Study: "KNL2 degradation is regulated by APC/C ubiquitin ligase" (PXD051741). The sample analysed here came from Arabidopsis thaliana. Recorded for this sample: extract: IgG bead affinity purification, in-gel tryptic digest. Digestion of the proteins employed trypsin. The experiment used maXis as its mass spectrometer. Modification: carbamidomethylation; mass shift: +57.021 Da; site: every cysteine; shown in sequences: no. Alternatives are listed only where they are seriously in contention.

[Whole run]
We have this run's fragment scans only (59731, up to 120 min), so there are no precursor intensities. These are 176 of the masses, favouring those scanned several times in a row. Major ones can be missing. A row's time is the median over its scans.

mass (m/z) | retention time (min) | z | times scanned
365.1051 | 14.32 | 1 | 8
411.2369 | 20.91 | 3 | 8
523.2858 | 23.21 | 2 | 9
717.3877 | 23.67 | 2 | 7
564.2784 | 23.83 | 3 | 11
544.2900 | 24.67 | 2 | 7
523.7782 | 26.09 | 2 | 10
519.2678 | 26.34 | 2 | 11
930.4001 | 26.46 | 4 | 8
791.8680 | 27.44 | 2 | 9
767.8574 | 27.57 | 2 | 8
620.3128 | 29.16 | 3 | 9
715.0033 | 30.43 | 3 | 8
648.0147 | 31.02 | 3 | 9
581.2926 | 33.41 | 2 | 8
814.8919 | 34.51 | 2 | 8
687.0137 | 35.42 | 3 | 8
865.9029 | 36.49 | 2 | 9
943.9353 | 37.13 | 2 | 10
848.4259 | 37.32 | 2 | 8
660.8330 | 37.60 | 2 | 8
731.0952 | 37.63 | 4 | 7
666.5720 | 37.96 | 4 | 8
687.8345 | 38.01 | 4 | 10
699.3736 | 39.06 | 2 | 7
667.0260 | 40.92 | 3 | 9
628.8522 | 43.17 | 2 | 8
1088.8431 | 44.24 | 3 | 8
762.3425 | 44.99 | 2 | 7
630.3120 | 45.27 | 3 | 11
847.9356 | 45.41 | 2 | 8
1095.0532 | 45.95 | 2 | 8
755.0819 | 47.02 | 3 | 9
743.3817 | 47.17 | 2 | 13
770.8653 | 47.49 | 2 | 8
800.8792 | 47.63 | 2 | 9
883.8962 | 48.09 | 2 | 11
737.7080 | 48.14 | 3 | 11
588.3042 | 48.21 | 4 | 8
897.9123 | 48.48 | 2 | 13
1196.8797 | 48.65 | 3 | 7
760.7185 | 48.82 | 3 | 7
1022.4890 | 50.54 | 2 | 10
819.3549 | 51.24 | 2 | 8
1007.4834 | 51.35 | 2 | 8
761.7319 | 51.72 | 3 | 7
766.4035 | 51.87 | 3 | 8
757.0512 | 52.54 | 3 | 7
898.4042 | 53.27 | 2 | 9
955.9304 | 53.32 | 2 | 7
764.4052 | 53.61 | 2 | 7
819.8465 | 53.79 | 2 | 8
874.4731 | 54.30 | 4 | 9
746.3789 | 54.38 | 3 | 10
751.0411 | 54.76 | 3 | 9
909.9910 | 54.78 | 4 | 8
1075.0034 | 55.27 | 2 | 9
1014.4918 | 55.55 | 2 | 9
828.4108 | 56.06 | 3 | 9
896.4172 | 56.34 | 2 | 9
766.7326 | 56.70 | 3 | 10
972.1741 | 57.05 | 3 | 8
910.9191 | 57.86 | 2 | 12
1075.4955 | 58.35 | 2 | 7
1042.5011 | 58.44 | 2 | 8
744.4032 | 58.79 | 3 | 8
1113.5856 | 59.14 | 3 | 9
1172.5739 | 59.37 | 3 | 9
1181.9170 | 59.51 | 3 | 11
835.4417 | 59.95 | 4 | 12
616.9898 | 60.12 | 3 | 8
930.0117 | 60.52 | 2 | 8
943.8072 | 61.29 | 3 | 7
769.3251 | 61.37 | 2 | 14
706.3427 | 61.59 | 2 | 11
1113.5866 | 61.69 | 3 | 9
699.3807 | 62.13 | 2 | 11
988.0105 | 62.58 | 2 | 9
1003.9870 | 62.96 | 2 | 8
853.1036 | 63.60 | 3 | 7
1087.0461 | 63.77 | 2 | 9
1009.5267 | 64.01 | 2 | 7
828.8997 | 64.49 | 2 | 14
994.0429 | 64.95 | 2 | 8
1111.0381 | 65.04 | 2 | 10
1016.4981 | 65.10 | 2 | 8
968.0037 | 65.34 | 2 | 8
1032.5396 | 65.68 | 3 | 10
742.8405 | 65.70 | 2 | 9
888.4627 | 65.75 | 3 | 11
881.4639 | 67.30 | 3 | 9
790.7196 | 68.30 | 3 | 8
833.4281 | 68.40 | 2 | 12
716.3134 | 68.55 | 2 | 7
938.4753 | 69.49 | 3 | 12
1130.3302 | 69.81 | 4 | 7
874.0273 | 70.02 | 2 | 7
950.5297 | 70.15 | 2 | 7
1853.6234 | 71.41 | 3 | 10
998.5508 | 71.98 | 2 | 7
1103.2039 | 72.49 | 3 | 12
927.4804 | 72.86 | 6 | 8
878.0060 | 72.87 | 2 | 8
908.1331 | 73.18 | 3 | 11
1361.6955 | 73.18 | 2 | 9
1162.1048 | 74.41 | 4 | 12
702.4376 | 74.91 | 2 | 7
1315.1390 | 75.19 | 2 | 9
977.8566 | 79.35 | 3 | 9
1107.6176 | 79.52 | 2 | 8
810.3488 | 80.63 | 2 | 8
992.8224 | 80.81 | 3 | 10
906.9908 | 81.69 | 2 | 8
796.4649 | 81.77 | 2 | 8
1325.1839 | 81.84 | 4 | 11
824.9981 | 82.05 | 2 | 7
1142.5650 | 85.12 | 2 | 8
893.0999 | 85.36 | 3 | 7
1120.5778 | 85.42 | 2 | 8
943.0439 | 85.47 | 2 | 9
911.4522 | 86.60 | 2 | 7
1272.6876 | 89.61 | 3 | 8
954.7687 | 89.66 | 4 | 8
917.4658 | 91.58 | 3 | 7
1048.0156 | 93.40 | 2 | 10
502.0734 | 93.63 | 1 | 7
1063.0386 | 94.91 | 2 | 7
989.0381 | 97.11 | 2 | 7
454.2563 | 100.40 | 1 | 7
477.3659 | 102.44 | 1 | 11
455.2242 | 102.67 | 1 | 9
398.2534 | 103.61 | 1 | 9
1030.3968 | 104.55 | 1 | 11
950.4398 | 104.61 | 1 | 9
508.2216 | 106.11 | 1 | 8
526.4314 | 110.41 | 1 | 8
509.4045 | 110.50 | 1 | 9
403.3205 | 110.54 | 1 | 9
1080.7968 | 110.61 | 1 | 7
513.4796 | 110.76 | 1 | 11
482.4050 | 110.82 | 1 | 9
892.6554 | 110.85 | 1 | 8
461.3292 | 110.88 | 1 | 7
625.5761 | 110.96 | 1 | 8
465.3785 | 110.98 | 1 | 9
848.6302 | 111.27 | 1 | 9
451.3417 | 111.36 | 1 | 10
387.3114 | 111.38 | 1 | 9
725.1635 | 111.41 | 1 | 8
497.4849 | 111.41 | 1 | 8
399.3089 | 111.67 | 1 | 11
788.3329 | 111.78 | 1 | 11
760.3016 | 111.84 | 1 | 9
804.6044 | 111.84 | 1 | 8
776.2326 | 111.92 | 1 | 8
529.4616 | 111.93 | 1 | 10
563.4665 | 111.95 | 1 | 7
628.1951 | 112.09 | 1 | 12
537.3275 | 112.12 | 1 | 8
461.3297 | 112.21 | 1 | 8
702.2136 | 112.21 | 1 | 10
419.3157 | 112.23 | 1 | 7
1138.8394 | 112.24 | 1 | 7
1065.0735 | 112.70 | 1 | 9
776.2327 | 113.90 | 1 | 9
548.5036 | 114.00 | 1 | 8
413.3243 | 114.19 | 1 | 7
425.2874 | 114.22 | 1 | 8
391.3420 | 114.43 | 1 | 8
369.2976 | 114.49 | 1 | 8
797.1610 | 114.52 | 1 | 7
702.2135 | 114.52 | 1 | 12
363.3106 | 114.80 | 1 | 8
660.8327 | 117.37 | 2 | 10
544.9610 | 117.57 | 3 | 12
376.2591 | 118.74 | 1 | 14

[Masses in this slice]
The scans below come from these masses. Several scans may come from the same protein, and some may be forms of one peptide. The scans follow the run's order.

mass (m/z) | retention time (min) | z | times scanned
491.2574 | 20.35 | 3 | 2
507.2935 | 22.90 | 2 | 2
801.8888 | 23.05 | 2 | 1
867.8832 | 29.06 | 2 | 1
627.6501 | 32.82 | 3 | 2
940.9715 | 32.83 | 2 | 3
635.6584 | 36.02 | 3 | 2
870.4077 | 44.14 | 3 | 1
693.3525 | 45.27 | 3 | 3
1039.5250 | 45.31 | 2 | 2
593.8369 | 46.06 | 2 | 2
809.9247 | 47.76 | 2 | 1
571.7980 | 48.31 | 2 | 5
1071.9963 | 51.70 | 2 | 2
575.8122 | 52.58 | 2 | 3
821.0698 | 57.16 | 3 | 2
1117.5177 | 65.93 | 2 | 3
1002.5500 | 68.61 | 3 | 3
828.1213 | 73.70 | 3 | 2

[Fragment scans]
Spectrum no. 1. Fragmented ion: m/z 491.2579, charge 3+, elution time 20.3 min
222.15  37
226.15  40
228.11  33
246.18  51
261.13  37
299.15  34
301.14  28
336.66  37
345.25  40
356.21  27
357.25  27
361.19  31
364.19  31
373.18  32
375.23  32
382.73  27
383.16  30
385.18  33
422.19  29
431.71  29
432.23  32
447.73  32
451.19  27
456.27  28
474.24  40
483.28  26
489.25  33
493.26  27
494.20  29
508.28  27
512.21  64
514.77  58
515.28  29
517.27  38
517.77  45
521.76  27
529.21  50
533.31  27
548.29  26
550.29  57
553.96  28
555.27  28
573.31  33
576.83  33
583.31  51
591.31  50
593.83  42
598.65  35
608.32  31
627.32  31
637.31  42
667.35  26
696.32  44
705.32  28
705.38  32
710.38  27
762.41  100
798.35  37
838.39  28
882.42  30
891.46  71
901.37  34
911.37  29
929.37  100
Peak assignments: y2 +VK (246.18), y3 +V (345.25), y5 +GM (533.31), y8 +GAT (762.41), y9 +E (891.46), y10^2 +H (514.77), y13^2 +SGT (637.31), b9 (838.39)
Shortlist:
1. VVSGTHEGATGMVVK (99%)
Protein: Putative transcription elongation factor SPT5 homolog 1 (At4g08350, Q9STN3)

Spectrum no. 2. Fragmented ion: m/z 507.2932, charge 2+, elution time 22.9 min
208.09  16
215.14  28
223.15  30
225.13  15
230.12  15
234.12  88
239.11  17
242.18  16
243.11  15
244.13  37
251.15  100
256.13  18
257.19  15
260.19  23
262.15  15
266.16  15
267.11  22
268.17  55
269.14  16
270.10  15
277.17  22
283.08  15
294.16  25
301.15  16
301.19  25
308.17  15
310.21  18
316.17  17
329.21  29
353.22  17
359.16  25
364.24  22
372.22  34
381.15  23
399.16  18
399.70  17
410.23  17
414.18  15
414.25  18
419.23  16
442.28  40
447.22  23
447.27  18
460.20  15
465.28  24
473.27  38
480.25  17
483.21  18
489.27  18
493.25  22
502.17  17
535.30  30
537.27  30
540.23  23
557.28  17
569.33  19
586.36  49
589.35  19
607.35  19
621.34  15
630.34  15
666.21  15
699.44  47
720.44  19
Peak assignments: y5 (537.27), y5^2 (269.14), b2 +LH (251.15), b3 +L (364.24), b7 (720.44), y3-CH4SO (301.19), y4-CH4SO (372.22), y5-CH4SO (473.27), y6-CH4SO (586.36), y7-CH4SO (699.44), a2 (223.15)
Shortlist:
1. LHLLTAAM(+15.99)K (85%)
Protein: Beta-adaptin-like protein A (BETAA-AD, Q9LDK9)

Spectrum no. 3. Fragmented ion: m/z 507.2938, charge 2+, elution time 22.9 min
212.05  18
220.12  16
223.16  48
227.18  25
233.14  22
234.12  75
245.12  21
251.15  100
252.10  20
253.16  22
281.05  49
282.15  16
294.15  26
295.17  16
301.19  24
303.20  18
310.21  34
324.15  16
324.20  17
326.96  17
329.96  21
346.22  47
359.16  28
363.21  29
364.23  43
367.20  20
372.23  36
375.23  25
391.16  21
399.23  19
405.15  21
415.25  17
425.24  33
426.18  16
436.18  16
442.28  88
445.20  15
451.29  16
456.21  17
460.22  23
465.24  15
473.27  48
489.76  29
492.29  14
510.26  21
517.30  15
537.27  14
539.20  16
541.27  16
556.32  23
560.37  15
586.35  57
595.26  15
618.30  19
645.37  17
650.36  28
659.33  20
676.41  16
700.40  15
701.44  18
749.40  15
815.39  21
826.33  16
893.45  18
Same precursor as scan 2 and at about the same time. Shared peaks include that scan's b2, b3 and y5.
Peak assignments: y2 +M(+15.99)K (294.15), y5 +TAA (537.27), y6 +L (650.36), b2 +LH (251.15), b3 +L (364.23), y3-CH4SO (301.19), y4-CH4SO (372.23), y5-CH4SO (473.27), y6-CH4SO (586.35), b2-H2O (233.14), b3-H2O (346.22), b8-H2O^2 (425.24), a2 (223.16), internal TAAM(+15.99) (391.16)
Shortlist:
1. LHLLTAAM(+15.99)K (95%)
Protein: Beta-adaptin-like protein A (BETAA-AD, Q9LDK9)

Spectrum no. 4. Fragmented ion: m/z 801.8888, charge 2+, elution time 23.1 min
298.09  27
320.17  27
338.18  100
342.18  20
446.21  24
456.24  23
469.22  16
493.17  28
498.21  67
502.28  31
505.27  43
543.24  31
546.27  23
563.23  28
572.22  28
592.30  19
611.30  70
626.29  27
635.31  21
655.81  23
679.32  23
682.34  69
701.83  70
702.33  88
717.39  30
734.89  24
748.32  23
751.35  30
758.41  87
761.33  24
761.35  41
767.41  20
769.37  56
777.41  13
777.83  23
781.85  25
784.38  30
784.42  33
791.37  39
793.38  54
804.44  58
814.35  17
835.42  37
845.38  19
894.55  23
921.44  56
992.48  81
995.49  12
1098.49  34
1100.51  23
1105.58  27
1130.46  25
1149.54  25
Peak assignments: y4 (505.27), y9 (921.44), y10 +A (992.48), y11 +I (1105.58), y13^2 +HC (701.83), b3 +SIH (338.18), b4 +C (498.21), b5 +I (611.30), b6 +A (682.34), b7 +S (769.37), b11 (1098.49), b3-H2O (320.17), b7-H2O (751.35), precursor-NH3^2 (793.38), y13^2 iso1 (702.33)
Shortlist:
1. SIHCIASGGQSPNFK (99%)
Protein: Beta-adaptin-like protein A (BETAA-AD, Q9LDK9)

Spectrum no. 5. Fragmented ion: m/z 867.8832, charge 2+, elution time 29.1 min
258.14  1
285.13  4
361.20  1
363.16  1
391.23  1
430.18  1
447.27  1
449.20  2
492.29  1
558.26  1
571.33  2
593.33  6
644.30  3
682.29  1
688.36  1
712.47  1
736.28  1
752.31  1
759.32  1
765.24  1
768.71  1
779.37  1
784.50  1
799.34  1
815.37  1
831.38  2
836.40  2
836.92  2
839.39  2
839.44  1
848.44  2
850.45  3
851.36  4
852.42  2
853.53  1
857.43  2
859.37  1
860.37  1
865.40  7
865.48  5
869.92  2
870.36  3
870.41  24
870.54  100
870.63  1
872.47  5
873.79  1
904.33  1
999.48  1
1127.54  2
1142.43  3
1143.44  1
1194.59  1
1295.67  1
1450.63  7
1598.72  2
Peak assignments: y5 (593.33), y8 +YNE (999.48), y9 +Q (1127.54), y11 +YC (1450.63), y12^2 +F (799.34), b2 +HF (285.13), b5 +YCQ (736.28), b8 +YNE (1142.43), y3-H2O (391.23), b3-H2O (430.18), precursor-NH3^2 (859.37)
Shortlist:
1. HFYCQYNEPSYVK (90%)
Protein: Beta-adaptin-like protein A (BETAA-AD, Q9LDK9)

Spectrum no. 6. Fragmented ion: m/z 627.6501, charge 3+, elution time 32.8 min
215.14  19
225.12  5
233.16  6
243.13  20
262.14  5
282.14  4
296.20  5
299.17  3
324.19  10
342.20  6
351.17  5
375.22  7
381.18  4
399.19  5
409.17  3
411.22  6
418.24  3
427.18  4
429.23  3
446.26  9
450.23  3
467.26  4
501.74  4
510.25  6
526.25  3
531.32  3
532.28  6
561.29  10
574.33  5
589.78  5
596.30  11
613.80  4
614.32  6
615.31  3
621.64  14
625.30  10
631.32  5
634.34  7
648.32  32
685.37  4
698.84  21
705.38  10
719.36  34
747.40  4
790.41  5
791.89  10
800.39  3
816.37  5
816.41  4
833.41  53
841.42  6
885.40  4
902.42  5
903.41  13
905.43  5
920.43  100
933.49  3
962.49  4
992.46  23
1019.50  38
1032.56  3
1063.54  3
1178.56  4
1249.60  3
Peak assignments: y3 +KDR (418.24), y4 +I (531.32), y6 +SE (747.40), y8 +QS (962.49), y9 +T (1063.54), y10 +D (1178.56), y10^2 (589.78), y11 +A (1249.60), y11^2 (625.30), y12^2 +F (698.84), y14^2 +SV (791.89), y15^2 +V (841.42), y15^3 (561.29), b3 +QAV (299.17), b3-NH3 (282.14), b5-H2O (467.26), b6-NH3 (615.31), b7-H2O (685.37), b8-H2O (800.39), b9-NH3 (902.42), precursor-H2O^3 (621.64)
Shortlist:
1. QAVSVFADTQSSEIKDR (99%)
Protein: Beta-adaptin-like protein A (BETAA-AD, Q9LDK9)
Probably mixed in: LFSDSESIQAR/2 at m/z 626.81, with y5 (574.33), y7 (790.41), y8 (905.43), y9 (992.46)

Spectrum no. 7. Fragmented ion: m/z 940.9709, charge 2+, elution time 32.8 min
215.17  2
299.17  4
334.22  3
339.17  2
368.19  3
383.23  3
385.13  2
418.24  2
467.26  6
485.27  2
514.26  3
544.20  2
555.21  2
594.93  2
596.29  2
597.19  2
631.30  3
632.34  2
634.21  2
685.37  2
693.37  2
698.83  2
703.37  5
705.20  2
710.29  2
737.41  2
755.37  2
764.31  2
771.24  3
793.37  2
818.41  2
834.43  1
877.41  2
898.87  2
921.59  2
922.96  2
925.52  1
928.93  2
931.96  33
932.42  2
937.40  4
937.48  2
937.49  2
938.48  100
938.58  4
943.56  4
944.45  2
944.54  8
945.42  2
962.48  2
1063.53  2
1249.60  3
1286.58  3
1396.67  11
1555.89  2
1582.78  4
Same neutral mass as scan 6, at another charge and at about the same time. The peaks in common include scan 6's b3, y3, y8, y9, y11 and y12^2.
Peak assignments: y3 +KDR (418.24), y7 (834.43), y8 +Q (962.48), y9 +T (1063.53), y11 +AD (1249.60), y12 +F (1396.67), y12^2 (698.83), y14 +SV (1582.78), b3 +QAV (299.17), b5 +SV (485.27), b6 +F (632.34), b7 +A (703.37), b8 +D (818.41), b4-H2O (368.19), b5-H2O (467.26), b7-H2O (685.37), precursor-H2O^2 (931.96)
Shortlist:
1. QAVSVFADTQSSEIKDR (99%)
Protein: Beta-adaptin-like protein A (BETAA-AD, Q9LDK9)

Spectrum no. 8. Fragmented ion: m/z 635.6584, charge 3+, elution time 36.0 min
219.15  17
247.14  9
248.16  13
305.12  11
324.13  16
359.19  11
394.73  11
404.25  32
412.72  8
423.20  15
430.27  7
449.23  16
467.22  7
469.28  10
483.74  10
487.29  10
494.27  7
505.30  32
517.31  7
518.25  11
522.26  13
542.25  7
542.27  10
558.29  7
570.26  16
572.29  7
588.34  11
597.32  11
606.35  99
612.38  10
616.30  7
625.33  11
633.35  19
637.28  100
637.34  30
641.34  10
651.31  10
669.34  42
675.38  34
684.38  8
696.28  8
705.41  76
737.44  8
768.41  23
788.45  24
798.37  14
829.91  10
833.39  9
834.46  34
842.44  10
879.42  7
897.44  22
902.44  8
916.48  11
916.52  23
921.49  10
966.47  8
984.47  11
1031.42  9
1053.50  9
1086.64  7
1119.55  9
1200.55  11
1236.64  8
Peak assignments: y2 +TK (248.16), y4 +GV (404.25), y5 +T (505.30), y6 +T (606.35), y7 +V (705.41), y8 +E (834.46), y9 +S (921.49), y12 +VES (1236.64), y16^2 (829.91), b2 +VF (247.14), b5 +ADH (570.26), b6 +V (669.34), b7 +V (768.41), b8 +E (897.44), b8^2 (449.23), b9 +S (984.47), b11 +SE (1200.55), y5-H2O (487.29), y6-H2O (588.34), y11-H2O (1119.55), b9-H2O (966.47), b9-H2O^2 (483.74), b10-H2O (1053.50), a2 (219.15), a5 (542.27), a6 (641.34), internal ADH (324.13), internal VTTG (359.19), internal ADHV (423.20)
Shortlist:
1. VFADHVVESSEVTTGVTK (99%)
Protein: Putative transcription elongation factor SPT5 homolog 1 (At4g08350, Q9STN3)

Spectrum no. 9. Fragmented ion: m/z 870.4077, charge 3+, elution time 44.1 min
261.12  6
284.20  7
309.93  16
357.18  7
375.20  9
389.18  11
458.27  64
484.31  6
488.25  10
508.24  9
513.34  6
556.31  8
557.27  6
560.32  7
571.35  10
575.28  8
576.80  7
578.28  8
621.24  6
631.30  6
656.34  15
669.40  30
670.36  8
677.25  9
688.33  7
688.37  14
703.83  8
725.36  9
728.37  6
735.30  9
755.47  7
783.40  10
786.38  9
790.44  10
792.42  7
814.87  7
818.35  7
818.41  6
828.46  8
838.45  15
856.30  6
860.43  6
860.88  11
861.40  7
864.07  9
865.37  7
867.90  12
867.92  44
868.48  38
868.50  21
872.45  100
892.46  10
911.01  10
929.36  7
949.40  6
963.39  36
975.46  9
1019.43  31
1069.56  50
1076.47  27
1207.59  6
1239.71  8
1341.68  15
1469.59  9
Peak assignments: y4 (458.27), y5 +L (571.35), y7 +AL (755.47), y11 (1239.71), b10^2 (621.24), b12 +EV (1469.59), b12^2 (735.30), b16^2 (963.39), b18^2 +LL (1076.47)
Shortlist:
1. HHEEYDEEATEVEQQALLPSVR (90%)
Protein: Putative transcription elongation factor SPT5 homolog 1 (At4g08350, Q9STN3)

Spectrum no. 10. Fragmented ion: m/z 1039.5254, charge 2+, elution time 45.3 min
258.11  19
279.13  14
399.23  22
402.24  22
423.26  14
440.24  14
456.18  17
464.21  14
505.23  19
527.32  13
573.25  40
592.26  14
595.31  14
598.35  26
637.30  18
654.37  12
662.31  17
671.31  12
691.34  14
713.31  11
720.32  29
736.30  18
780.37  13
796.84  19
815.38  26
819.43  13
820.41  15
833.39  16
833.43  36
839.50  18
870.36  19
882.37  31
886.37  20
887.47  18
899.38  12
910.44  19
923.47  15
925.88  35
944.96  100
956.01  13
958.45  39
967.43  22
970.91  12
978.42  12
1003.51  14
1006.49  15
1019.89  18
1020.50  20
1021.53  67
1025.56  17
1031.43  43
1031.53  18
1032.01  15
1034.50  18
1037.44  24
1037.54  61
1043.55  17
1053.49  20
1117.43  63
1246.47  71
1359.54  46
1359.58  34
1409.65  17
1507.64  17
Peak assignments: y8 (1053.49), y12 (1409.65), b6 (527.32), b7 +A (598.35), b10 +AGI (839.50), b12 +AD (1025.56), y17-NH3^2 (910.44)
Shortlist:
1. ALGTALAAGIADFHQDVHDR (90%)
Protein: Beta-adaptin-like protein A (BETAA-AD, Q9LDK9)
Probably mixed in: VESQEFIESCDCGDYLK/2 at m/z 1039.94, with y3 (423.26), b5 (573.25), y7 (870.36), y10 (1246.47), y11 (1359.54)

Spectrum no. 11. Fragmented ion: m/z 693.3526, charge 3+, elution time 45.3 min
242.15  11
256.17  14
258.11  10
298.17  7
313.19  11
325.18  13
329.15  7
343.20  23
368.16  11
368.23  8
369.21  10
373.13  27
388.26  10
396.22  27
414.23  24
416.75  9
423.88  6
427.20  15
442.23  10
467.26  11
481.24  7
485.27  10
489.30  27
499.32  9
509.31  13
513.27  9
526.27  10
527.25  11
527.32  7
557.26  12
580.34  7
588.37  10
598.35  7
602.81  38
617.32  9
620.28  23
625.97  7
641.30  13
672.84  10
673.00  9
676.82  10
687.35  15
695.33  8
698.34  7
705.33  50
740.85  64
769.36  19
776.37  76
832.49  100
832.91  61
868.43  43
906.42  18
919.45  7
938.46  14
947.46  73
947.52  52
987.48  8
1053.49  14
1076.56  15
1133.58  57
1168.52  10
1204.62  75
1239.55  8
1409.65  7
The same neutral mass as scan 10, in a different charge state and at about the same time. The peaks in common include scan 10's b6, b7, y8 and y12.
Peak assignments: y3 +HDR (427.20), y4 +V (526.27), y5 +D (641.30), y6 +Q (769.36), y7 +H (906.42), y8 +F (1053.49), y8^2 (527.25), y9 +D (1168.52), y10 +A (1239.55), y10^2 (620.28), y11^2 +I (676.82), y12 +G (1409.65), y12^2 (705.33), y13^2 +A (740.85), y14^2 +A (776.37), y15^2 +L (832.91), y16^2 +A (868.43), y18^2 +GT (947.46), b3 +ALG (242.15), b4 +T (343.20), b5 +A (414.23), b6 +L (527.32), b7 +A (598.35), y18-H2O^2 (938.46), b4-H2O (325.18), b5-H2O (396.22), b6-H2O (509.31), b7-H2O (580.34), a6 (499.32), precursor-H2O^3 (687.35), internal ALA (256.17), internal LAAG (313.19)
Shortlist:
1. ALGTALAAGIADFHQDVHDR (99%)
Protein: Beta-adaptin-like protein A (BETAA-AD, Q9LDK9)

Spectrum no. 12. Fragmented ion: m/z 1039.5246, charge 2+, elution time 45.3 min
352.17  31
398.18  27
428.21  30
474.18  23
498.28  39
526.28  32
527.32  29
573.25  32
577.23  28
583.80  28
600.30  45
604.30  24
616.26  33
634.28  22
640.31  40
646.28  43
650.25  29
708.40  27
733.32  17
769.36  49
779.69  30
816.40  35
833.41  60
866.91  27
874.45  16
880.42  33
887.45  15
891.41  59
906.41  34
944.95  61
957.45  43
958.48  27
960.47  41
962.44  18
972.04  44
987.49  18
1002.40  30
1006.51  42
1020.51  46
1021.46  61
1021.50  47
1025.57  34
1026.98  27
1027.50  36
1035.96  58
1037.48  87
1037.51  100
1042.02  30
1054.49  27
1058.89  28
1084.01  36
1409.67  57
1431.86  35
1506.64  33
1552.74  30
Same neutral mass as scan 11, at another charge and at about the same time. Shared peaks include that scan's b6, y4, y6, y7 and y12.
Peak assignments: y4 (526.28), y6 +QD (769.36), y7 +H (906.41), y12 (1409.67), b6 (527.32), b12 (1025.57), b9-H2O (708.40)
Shortlist:
1. ALGTALAAGIADFHQDVHDR (90%)
Protein: Beta-adaptin-like protein A (BETAA-AD, Q9LDK9)

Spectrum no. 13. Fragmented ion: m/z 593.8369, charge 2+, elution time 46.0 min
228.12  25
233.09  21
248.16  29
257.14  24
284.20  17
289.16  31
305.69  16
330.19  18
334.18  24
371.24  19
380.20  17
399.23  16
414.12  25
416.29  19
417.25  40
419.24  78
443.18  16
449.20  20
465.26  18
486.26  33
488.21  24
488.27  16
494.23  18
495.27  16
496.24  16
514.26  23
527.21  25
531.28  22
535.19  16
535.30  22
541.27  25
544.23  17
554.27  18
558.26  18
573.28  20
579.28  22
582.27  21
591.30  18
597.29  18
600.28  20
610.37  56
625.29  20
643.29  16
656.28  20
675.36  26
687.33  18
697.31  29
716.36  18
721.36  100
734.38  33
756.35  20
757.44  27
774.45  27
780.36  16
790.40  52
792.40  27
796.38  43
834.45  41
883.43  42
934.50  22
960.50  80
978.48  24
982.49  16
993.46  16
Peak assignments: y4 (416.29), y7 +GSD (675.36), y8 +D (790.40), y10 +GI (960.50), b3 +LIG (284.20)
Shortlist:
1. LIGIDGSDGIVK (90%)
Protein: Putative transcription elongation factor SPT5 homolog 1 (At4g08350, Q9STN3)

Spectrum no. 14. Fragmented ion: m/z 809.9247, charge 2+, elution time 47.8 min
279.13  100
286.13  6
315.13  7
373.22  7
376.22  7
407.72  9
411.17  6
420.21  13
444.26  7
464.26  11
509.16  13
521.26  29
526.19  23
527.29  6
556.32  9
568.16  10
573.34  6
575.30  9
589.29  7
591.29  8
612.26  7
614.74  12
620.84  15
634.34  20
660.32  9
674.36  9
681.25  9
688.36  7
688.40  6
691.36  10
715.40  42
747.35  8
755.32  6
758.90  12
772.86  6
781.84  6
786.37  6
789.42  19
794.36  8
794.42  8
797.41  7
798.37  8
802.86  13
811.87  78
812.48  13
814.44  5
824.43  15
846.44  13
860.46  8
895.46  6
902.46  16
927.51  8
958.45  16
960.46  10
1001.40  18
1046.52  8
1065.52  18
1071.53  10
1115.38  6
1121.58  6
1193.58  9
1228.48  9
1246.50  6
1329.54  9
Peak assignments: y5 (573.34), y6 +N(+0.98) (688.36), y8 +DV (902.46), y9 +Y (1065.52), y10 +Q (1193.58), b9 (1046.52)
Shortlist:
1. IALQQYDVN(+0.98)AIVDR (80%)
Protein: Beta-adaptin-like protein A (BETAA-AD, Q9LDK9), if the peptide is right

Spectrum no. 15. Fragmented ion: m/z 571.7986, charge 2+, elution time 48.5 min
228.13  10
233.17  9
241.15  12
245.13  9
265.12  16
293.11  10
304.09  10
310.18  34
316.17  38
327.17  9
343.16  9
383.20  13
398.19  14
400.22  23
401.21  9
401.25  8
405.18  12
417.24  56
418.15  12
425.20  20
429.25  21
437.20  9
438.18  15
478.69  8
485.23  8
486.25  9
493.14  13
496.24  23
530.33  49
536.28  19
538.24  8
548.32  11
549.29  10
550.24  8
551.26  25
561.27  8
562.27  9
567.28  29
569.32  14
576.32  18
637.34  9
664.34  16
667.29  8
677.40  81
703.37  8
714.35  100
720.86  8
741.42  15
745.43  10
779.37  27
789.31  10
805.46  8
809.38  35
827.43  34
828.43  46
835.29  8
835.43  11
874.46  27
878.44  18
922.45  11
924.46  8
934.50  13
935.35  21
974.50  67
Peak assignments: y2 +YK (310.18), y3 +D (425.20), y4 +A (496.24), y5 +A (567.28), y6 +F (714.35), y7 +I (827.43), y8 +F (974.50), y9^2 +P (536.28), b3 +APF (316.17), b4 +I (429.25), b5 +F (576.32), a4 (401.25), a5 (548.32), internal FAAD (405.18)
Shortlist:
1. APFIFAADYK (99%)
Protein: Beta-adaptin-like protein A (BETAA-AD, Q9LDK9)

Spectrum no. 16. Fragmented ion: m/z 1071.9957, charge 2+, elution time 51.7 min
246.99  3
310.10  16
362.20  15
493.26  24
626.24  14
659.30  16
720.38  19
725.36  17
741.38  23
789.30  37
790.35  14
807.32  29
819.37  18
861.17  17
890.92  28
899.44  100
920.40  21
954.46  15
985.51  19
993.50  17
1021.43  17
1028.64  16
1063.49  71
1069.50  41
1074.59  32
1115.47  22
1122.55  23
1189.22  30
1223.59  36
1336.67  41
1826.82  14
Peak assignments: y5 (493.26), y7 +IN (720.38), y9 +CI (993.50), y10 +E (1122.55), y11 +T (1223.59), y12 +L (1336.67), y16^2 (899.44), b7 (807.32), b8 +L (920.40), b9 +T (1021.43), y13-H2O^2 (741.38), y16-NH3^2 (890.92), b6-H2O (626.24), b7-H2O (789.30), precursor-NH3^2 (1063.49)
Shortlist:
1. ESEPSNYLTECIINTSSAK (90%)
Protein: Beta-adaptin-like protein A (BETAA-AD, Q9LDK9)

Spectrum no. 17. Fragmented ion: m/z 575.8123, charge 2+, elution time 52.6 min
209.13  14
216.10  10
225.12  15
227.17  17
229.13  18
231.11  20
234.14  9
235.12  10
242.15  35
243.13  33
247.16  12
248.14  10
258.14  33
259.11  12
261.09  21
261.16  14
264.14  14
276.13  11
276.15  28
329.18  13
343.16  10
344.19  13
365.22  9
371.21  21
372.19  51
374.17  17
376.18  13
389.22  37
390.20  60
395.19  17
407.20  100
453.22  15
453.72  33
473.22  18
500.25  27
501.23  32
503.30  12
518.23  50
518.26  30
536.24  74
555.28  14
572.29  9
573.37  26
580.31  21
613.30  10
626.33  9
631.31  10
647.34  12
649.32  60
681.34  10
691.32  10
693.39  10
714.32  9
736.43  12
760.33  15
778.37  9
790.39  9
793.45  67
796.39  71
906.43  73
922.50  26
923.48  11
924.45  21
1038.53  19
Peak assignments: y2 +EK (276.15), y3 +M (407.20), y4 +E (536.24), y5 +L (649.32), y6 +F (796.39), y7 +Q (924.45), b2 +LL (227.17), y2-H2O (258.14), y4-H2O (518.23), y5-H2O (631.31), y6-H2O (778.37), y7-H2O (906.43), y7-H2O^2 (453.72), internal FLE-H2O (372.19), internal LEM (374.17), internal LQF (389.22), internal FLE (390.20), internal QFLE (518.26)
Shortlist:
1. LLQFLEMEK (99%)
Protein: Beta-adaptin-like protein A (BETAA-AD, Q9LDK9)

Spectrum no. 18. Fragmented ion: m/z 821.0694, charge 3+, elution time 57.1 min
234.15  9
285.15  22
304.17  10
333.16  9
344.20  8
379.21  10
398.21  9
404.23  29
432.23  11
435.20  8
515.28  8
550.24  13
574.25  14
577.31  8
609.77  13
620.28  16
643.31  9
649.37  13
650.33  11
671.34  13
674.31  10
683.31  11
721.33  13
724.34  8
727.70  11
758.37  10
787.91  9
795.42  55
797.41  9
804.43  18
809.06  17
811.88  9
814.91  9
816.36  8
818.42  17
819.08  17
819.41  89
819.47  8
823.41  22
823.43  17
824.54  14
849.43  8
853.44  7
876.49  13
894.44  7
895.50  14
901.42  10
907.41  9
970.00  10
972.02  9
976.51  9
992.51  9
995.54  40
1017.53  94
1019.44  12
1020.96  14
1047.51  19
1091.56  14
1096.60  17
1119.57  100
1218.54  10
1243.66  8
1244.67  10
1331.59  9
Peak assignments: y2 +SK (234.15), y7 (795.42), y9 +TV (995.54), y10 +T (1096.60), y11 +F (1243.66), b6 (671.34), b7 +S (758.37), b9 +TC (1019.44), b10^2 +Q (574.25), b11 +A (1218.54), b11^2 (609.77), b12^2 +F (683.31), b16^2 (907.41), y8-H2O (876.49), b12-H2O^2 (674.31), y11 iso1 (1244.67)
Shortlist:
1. VKADEQSTCQAFTTVFETALSK (90%)
Protein: Beta-adaptin-like protein A (BETAA-AD, Q9LDK9)

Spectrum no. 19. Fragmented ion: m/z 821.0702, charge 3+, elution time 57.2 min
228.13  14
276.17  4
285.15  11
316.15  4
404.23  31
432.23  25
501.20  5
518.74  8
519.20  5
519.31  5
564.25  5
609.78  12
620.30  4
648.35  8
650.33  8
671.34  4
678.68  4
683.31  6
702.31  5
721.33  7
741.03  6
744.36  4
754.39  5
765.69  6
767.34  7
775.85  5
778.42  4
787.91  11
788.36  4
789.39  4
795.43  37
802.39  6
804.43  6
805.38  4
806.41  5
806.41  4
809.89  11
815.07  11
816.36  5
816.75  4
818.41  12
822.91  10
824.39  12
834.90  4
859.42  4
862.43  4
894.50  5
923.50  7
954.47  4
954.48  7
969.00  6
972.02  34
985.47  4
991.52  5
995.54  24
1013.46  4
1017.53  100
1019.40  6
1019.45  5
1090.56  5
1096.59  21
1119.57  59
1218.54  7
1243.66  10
Same precursor as scan 18 and at about the same time. Recurring here: scan 18's b9, b11, b11^2, b12^2, y7, y9, y10 and y11.
Peak assignments: y5 (519.31), y6 +E (648.35), y7 +F (795.43), y8 +V (894.50), y9 +T (995.54), y10 +T (1096.59), y11 +F (1243.66), b6 (671.34), b8 +ST (859.42), b9 +C (1019.45), b11 +QA (1218.54), b11^2 (609.78), b12^2 +F (683.31), b14-NH3^2 (775.85), b18-H2O^2 (1013.46), precursor-H2O^3 (815.07)
Shortlist:
1. VKADEQSTCQAFTTVFETALSK (90%)
Protein: Beta-adaptin-like protein A (BETAA-AD, Q9LDK9)

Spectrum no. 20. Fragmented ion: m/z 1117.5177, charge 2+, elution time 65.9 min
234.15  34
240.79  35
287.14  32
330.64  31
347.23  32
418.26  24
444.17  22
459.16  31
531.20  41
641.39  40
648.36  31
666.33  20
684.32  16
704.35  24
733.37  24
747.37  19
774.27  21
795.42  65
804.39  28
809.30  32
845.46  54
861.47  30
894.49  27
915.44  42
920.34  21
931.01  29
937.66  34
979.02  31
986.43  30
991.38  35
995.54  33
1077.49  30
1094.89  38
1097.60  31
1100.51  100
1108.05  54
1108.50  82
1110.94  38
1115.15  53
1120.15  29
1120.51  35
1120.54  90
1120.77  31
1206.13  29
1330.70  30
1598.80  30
Against scan 18, this peptide measures about 227.17 Da lighter. Shared peaks include scan 18's y2, y7 and y9. Moved by the same mass: scan 18's b6 to 444.17 (b4 here), b7 to 531.20 (b5 here), b11 to 991.38 (b9 here).
Peak assignments: y2 +SK (234.15), y3 +L (347.23), y4 +A (418.26), y6 +ET (648.36), y7 +F (795.42), y8 +V (894.49), y9 +T (995.54), b4 (444.17), b5 +S (531.20), b8 +TCQ (920.34), b9 +A (991.38), b7-H2O (774.27), precursor-H2O^2 (1108.50)
Shortlist:
1. ADEQSTCQAFTTVFETALSK (99%)
Protein: Beta-adaptin-like protein A (BETAA-AD, Q9LDK9)

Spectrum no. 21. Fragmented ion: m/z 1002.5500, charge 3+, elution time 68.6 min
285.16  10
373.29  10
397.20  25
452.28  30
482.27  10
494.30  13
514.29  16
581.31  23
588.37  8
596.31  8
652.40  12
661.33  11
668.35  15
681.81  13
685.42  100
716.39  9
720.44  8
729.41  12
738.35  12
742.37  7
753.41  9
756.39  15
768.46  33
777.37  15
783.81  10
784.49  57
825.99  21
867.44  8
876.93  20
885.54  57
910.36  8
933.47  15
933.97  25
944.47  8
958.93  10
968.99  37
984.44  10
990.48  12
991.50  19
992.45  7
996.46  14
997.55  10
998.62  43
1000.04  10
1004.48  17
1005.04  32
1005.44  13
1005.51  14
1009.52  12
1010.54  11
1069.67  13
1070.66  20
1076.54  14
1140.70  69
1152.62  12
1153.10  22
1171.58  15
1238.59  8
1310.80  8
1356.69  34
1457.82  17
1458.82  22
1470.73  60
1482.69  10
Peak assignments: y3 +LIK (373.29), y5 +QS (588.37), y6 +P (685.42), y7 +V (784.49), y8 +T (885.54), y9 +L (998.62), y10 +A (1069.67), y11 +A (1140.70), y13 +GI (1310.80), y15^2 +PQ (768.46), b4 (452.28), b6 +SL (652.40), b9 +TQE (1010.54), b12 +CSV (1356.69), b13 +N (1470.73)
Shortlist:
1. QLPISLTQECSVNPQGIAALTVPQSLIK (99%)
Protein: Beta-adaptin-like protein A (BETAA-AD, Q9LDK9)

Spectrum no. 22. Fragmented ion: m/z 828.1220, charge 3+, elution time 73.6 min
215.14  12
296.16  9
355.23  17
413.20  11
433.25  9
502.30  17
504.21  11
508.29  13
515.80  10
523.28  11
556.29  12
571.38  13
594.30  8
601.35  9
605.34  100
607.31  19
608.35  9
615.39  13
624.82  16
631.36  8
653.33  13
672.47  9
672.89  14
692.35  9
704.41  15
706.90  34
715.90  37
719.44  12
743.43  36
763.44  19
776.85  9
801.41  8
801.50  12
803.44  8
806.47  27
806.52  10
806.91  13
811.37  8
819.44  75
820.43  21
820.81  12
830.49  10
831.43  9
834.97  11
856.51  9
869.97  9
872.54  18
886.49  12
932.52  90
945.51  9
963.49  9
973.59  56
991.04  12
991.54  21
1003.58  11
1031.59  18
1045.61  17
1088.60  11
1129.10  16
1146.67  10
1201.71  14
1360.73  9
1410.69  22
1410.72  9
Peak assignments: y6 (672.47), y7 +E (801.50), y8 +A (872.54), y9 +T (973.59), y15^2 (869.97), y17^2 +LE (991.04), b3 +LLQ (355.23), b4 +F (502.30), b5 +L (615.39), b11 (1410.69), y17^2 iso1 (991.54)
Shortlist:
1. LLQFLEMEKDYVTAETLVLVK (90%)
Protein: Beta-adaptin-like protein A (BETAA-AD, Q9LDK9)

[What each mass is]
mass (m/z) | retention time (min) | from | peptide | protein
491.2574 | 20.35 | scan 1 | VVSGTHEGATGMVVK | At4g08350
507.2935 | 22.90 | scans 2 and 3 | LHLLTAAM(+15.99)K | BETAA-AD
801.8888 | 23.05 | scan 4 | SIHCIASGGQSPNFK | BETAA-AD
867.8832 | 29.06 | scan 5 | HFYCQYNEPSYVK | BETAA-AD
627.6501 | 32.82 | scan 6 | QAVSVFADTQSSEIKDR | BETAA-AD
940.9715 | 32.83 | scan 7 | QAVSVFADTQSSEIKDR | BETAA-AD
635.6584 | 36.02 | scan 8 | VFADHVVESSEVTTGVTK | At4g08350
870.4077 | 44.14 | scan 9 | HHEEYDEEATEVEQQALLPSVR | At4g08350
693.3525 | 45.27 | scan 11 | ALGTALAAGIADFHQDVHDR | BETAA-AD
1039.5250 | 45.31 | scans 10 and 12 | ALGTALAAGIADFHQDVHDR | BETAA-AD
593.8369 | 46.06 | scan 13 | LIGIDGSDGIVK | At4g08350
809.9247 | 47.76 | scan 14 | IALQQYDVN(+0.98)AIVDR (uncertain) | BETAA-AD, if the peptide is right
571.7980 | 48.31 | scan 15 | APFIFAADYK | BETAA-AD
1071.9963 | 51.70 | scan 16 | ESEPSNYLTECIINTSSAK | BETAA-AD
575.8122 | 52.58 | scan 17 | LLQFLEMEK | BETAA-AD
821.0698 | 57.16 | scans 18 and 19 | VKADEQSTCQAFTTVFETALSK | BETAA-AD
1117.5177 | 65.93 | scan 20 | ADEQSTCQAFTTVFETALSK | BETAA-AD
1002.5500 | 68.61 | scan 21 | QLPISLTQECSVNPQGIAALTVPQSLIK | BETAA-AD
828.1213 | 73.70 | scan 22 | LLQFLEMEKDYVTAETLVLVK | BETAA-AD

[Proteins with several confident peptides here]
- Scans 1, 8, 9 and 13: 4 peptides of Putative transcription elongation factor SPT5 homolog 1 (At4g08350, Q9STN3). These scans cover residues 159-180, 486-500, 519-536 and 1009-1020 of its 1041 residues.
- Scans 2, 3, 4, 5, 6, 7, 10, 11, 12, 15, 16, 17, 18, 19, 20, 21 and 22: 12 peptides of Beta-adaptin-like protein A (BETAA-AD, Q9LDK9). These scans cover residues 333-355, 414-434, 503-511, 523-542, 566-582, 738-765, 771-785, 793-811 and 816-837 of its 841 residues. Scan 14 may belong here too.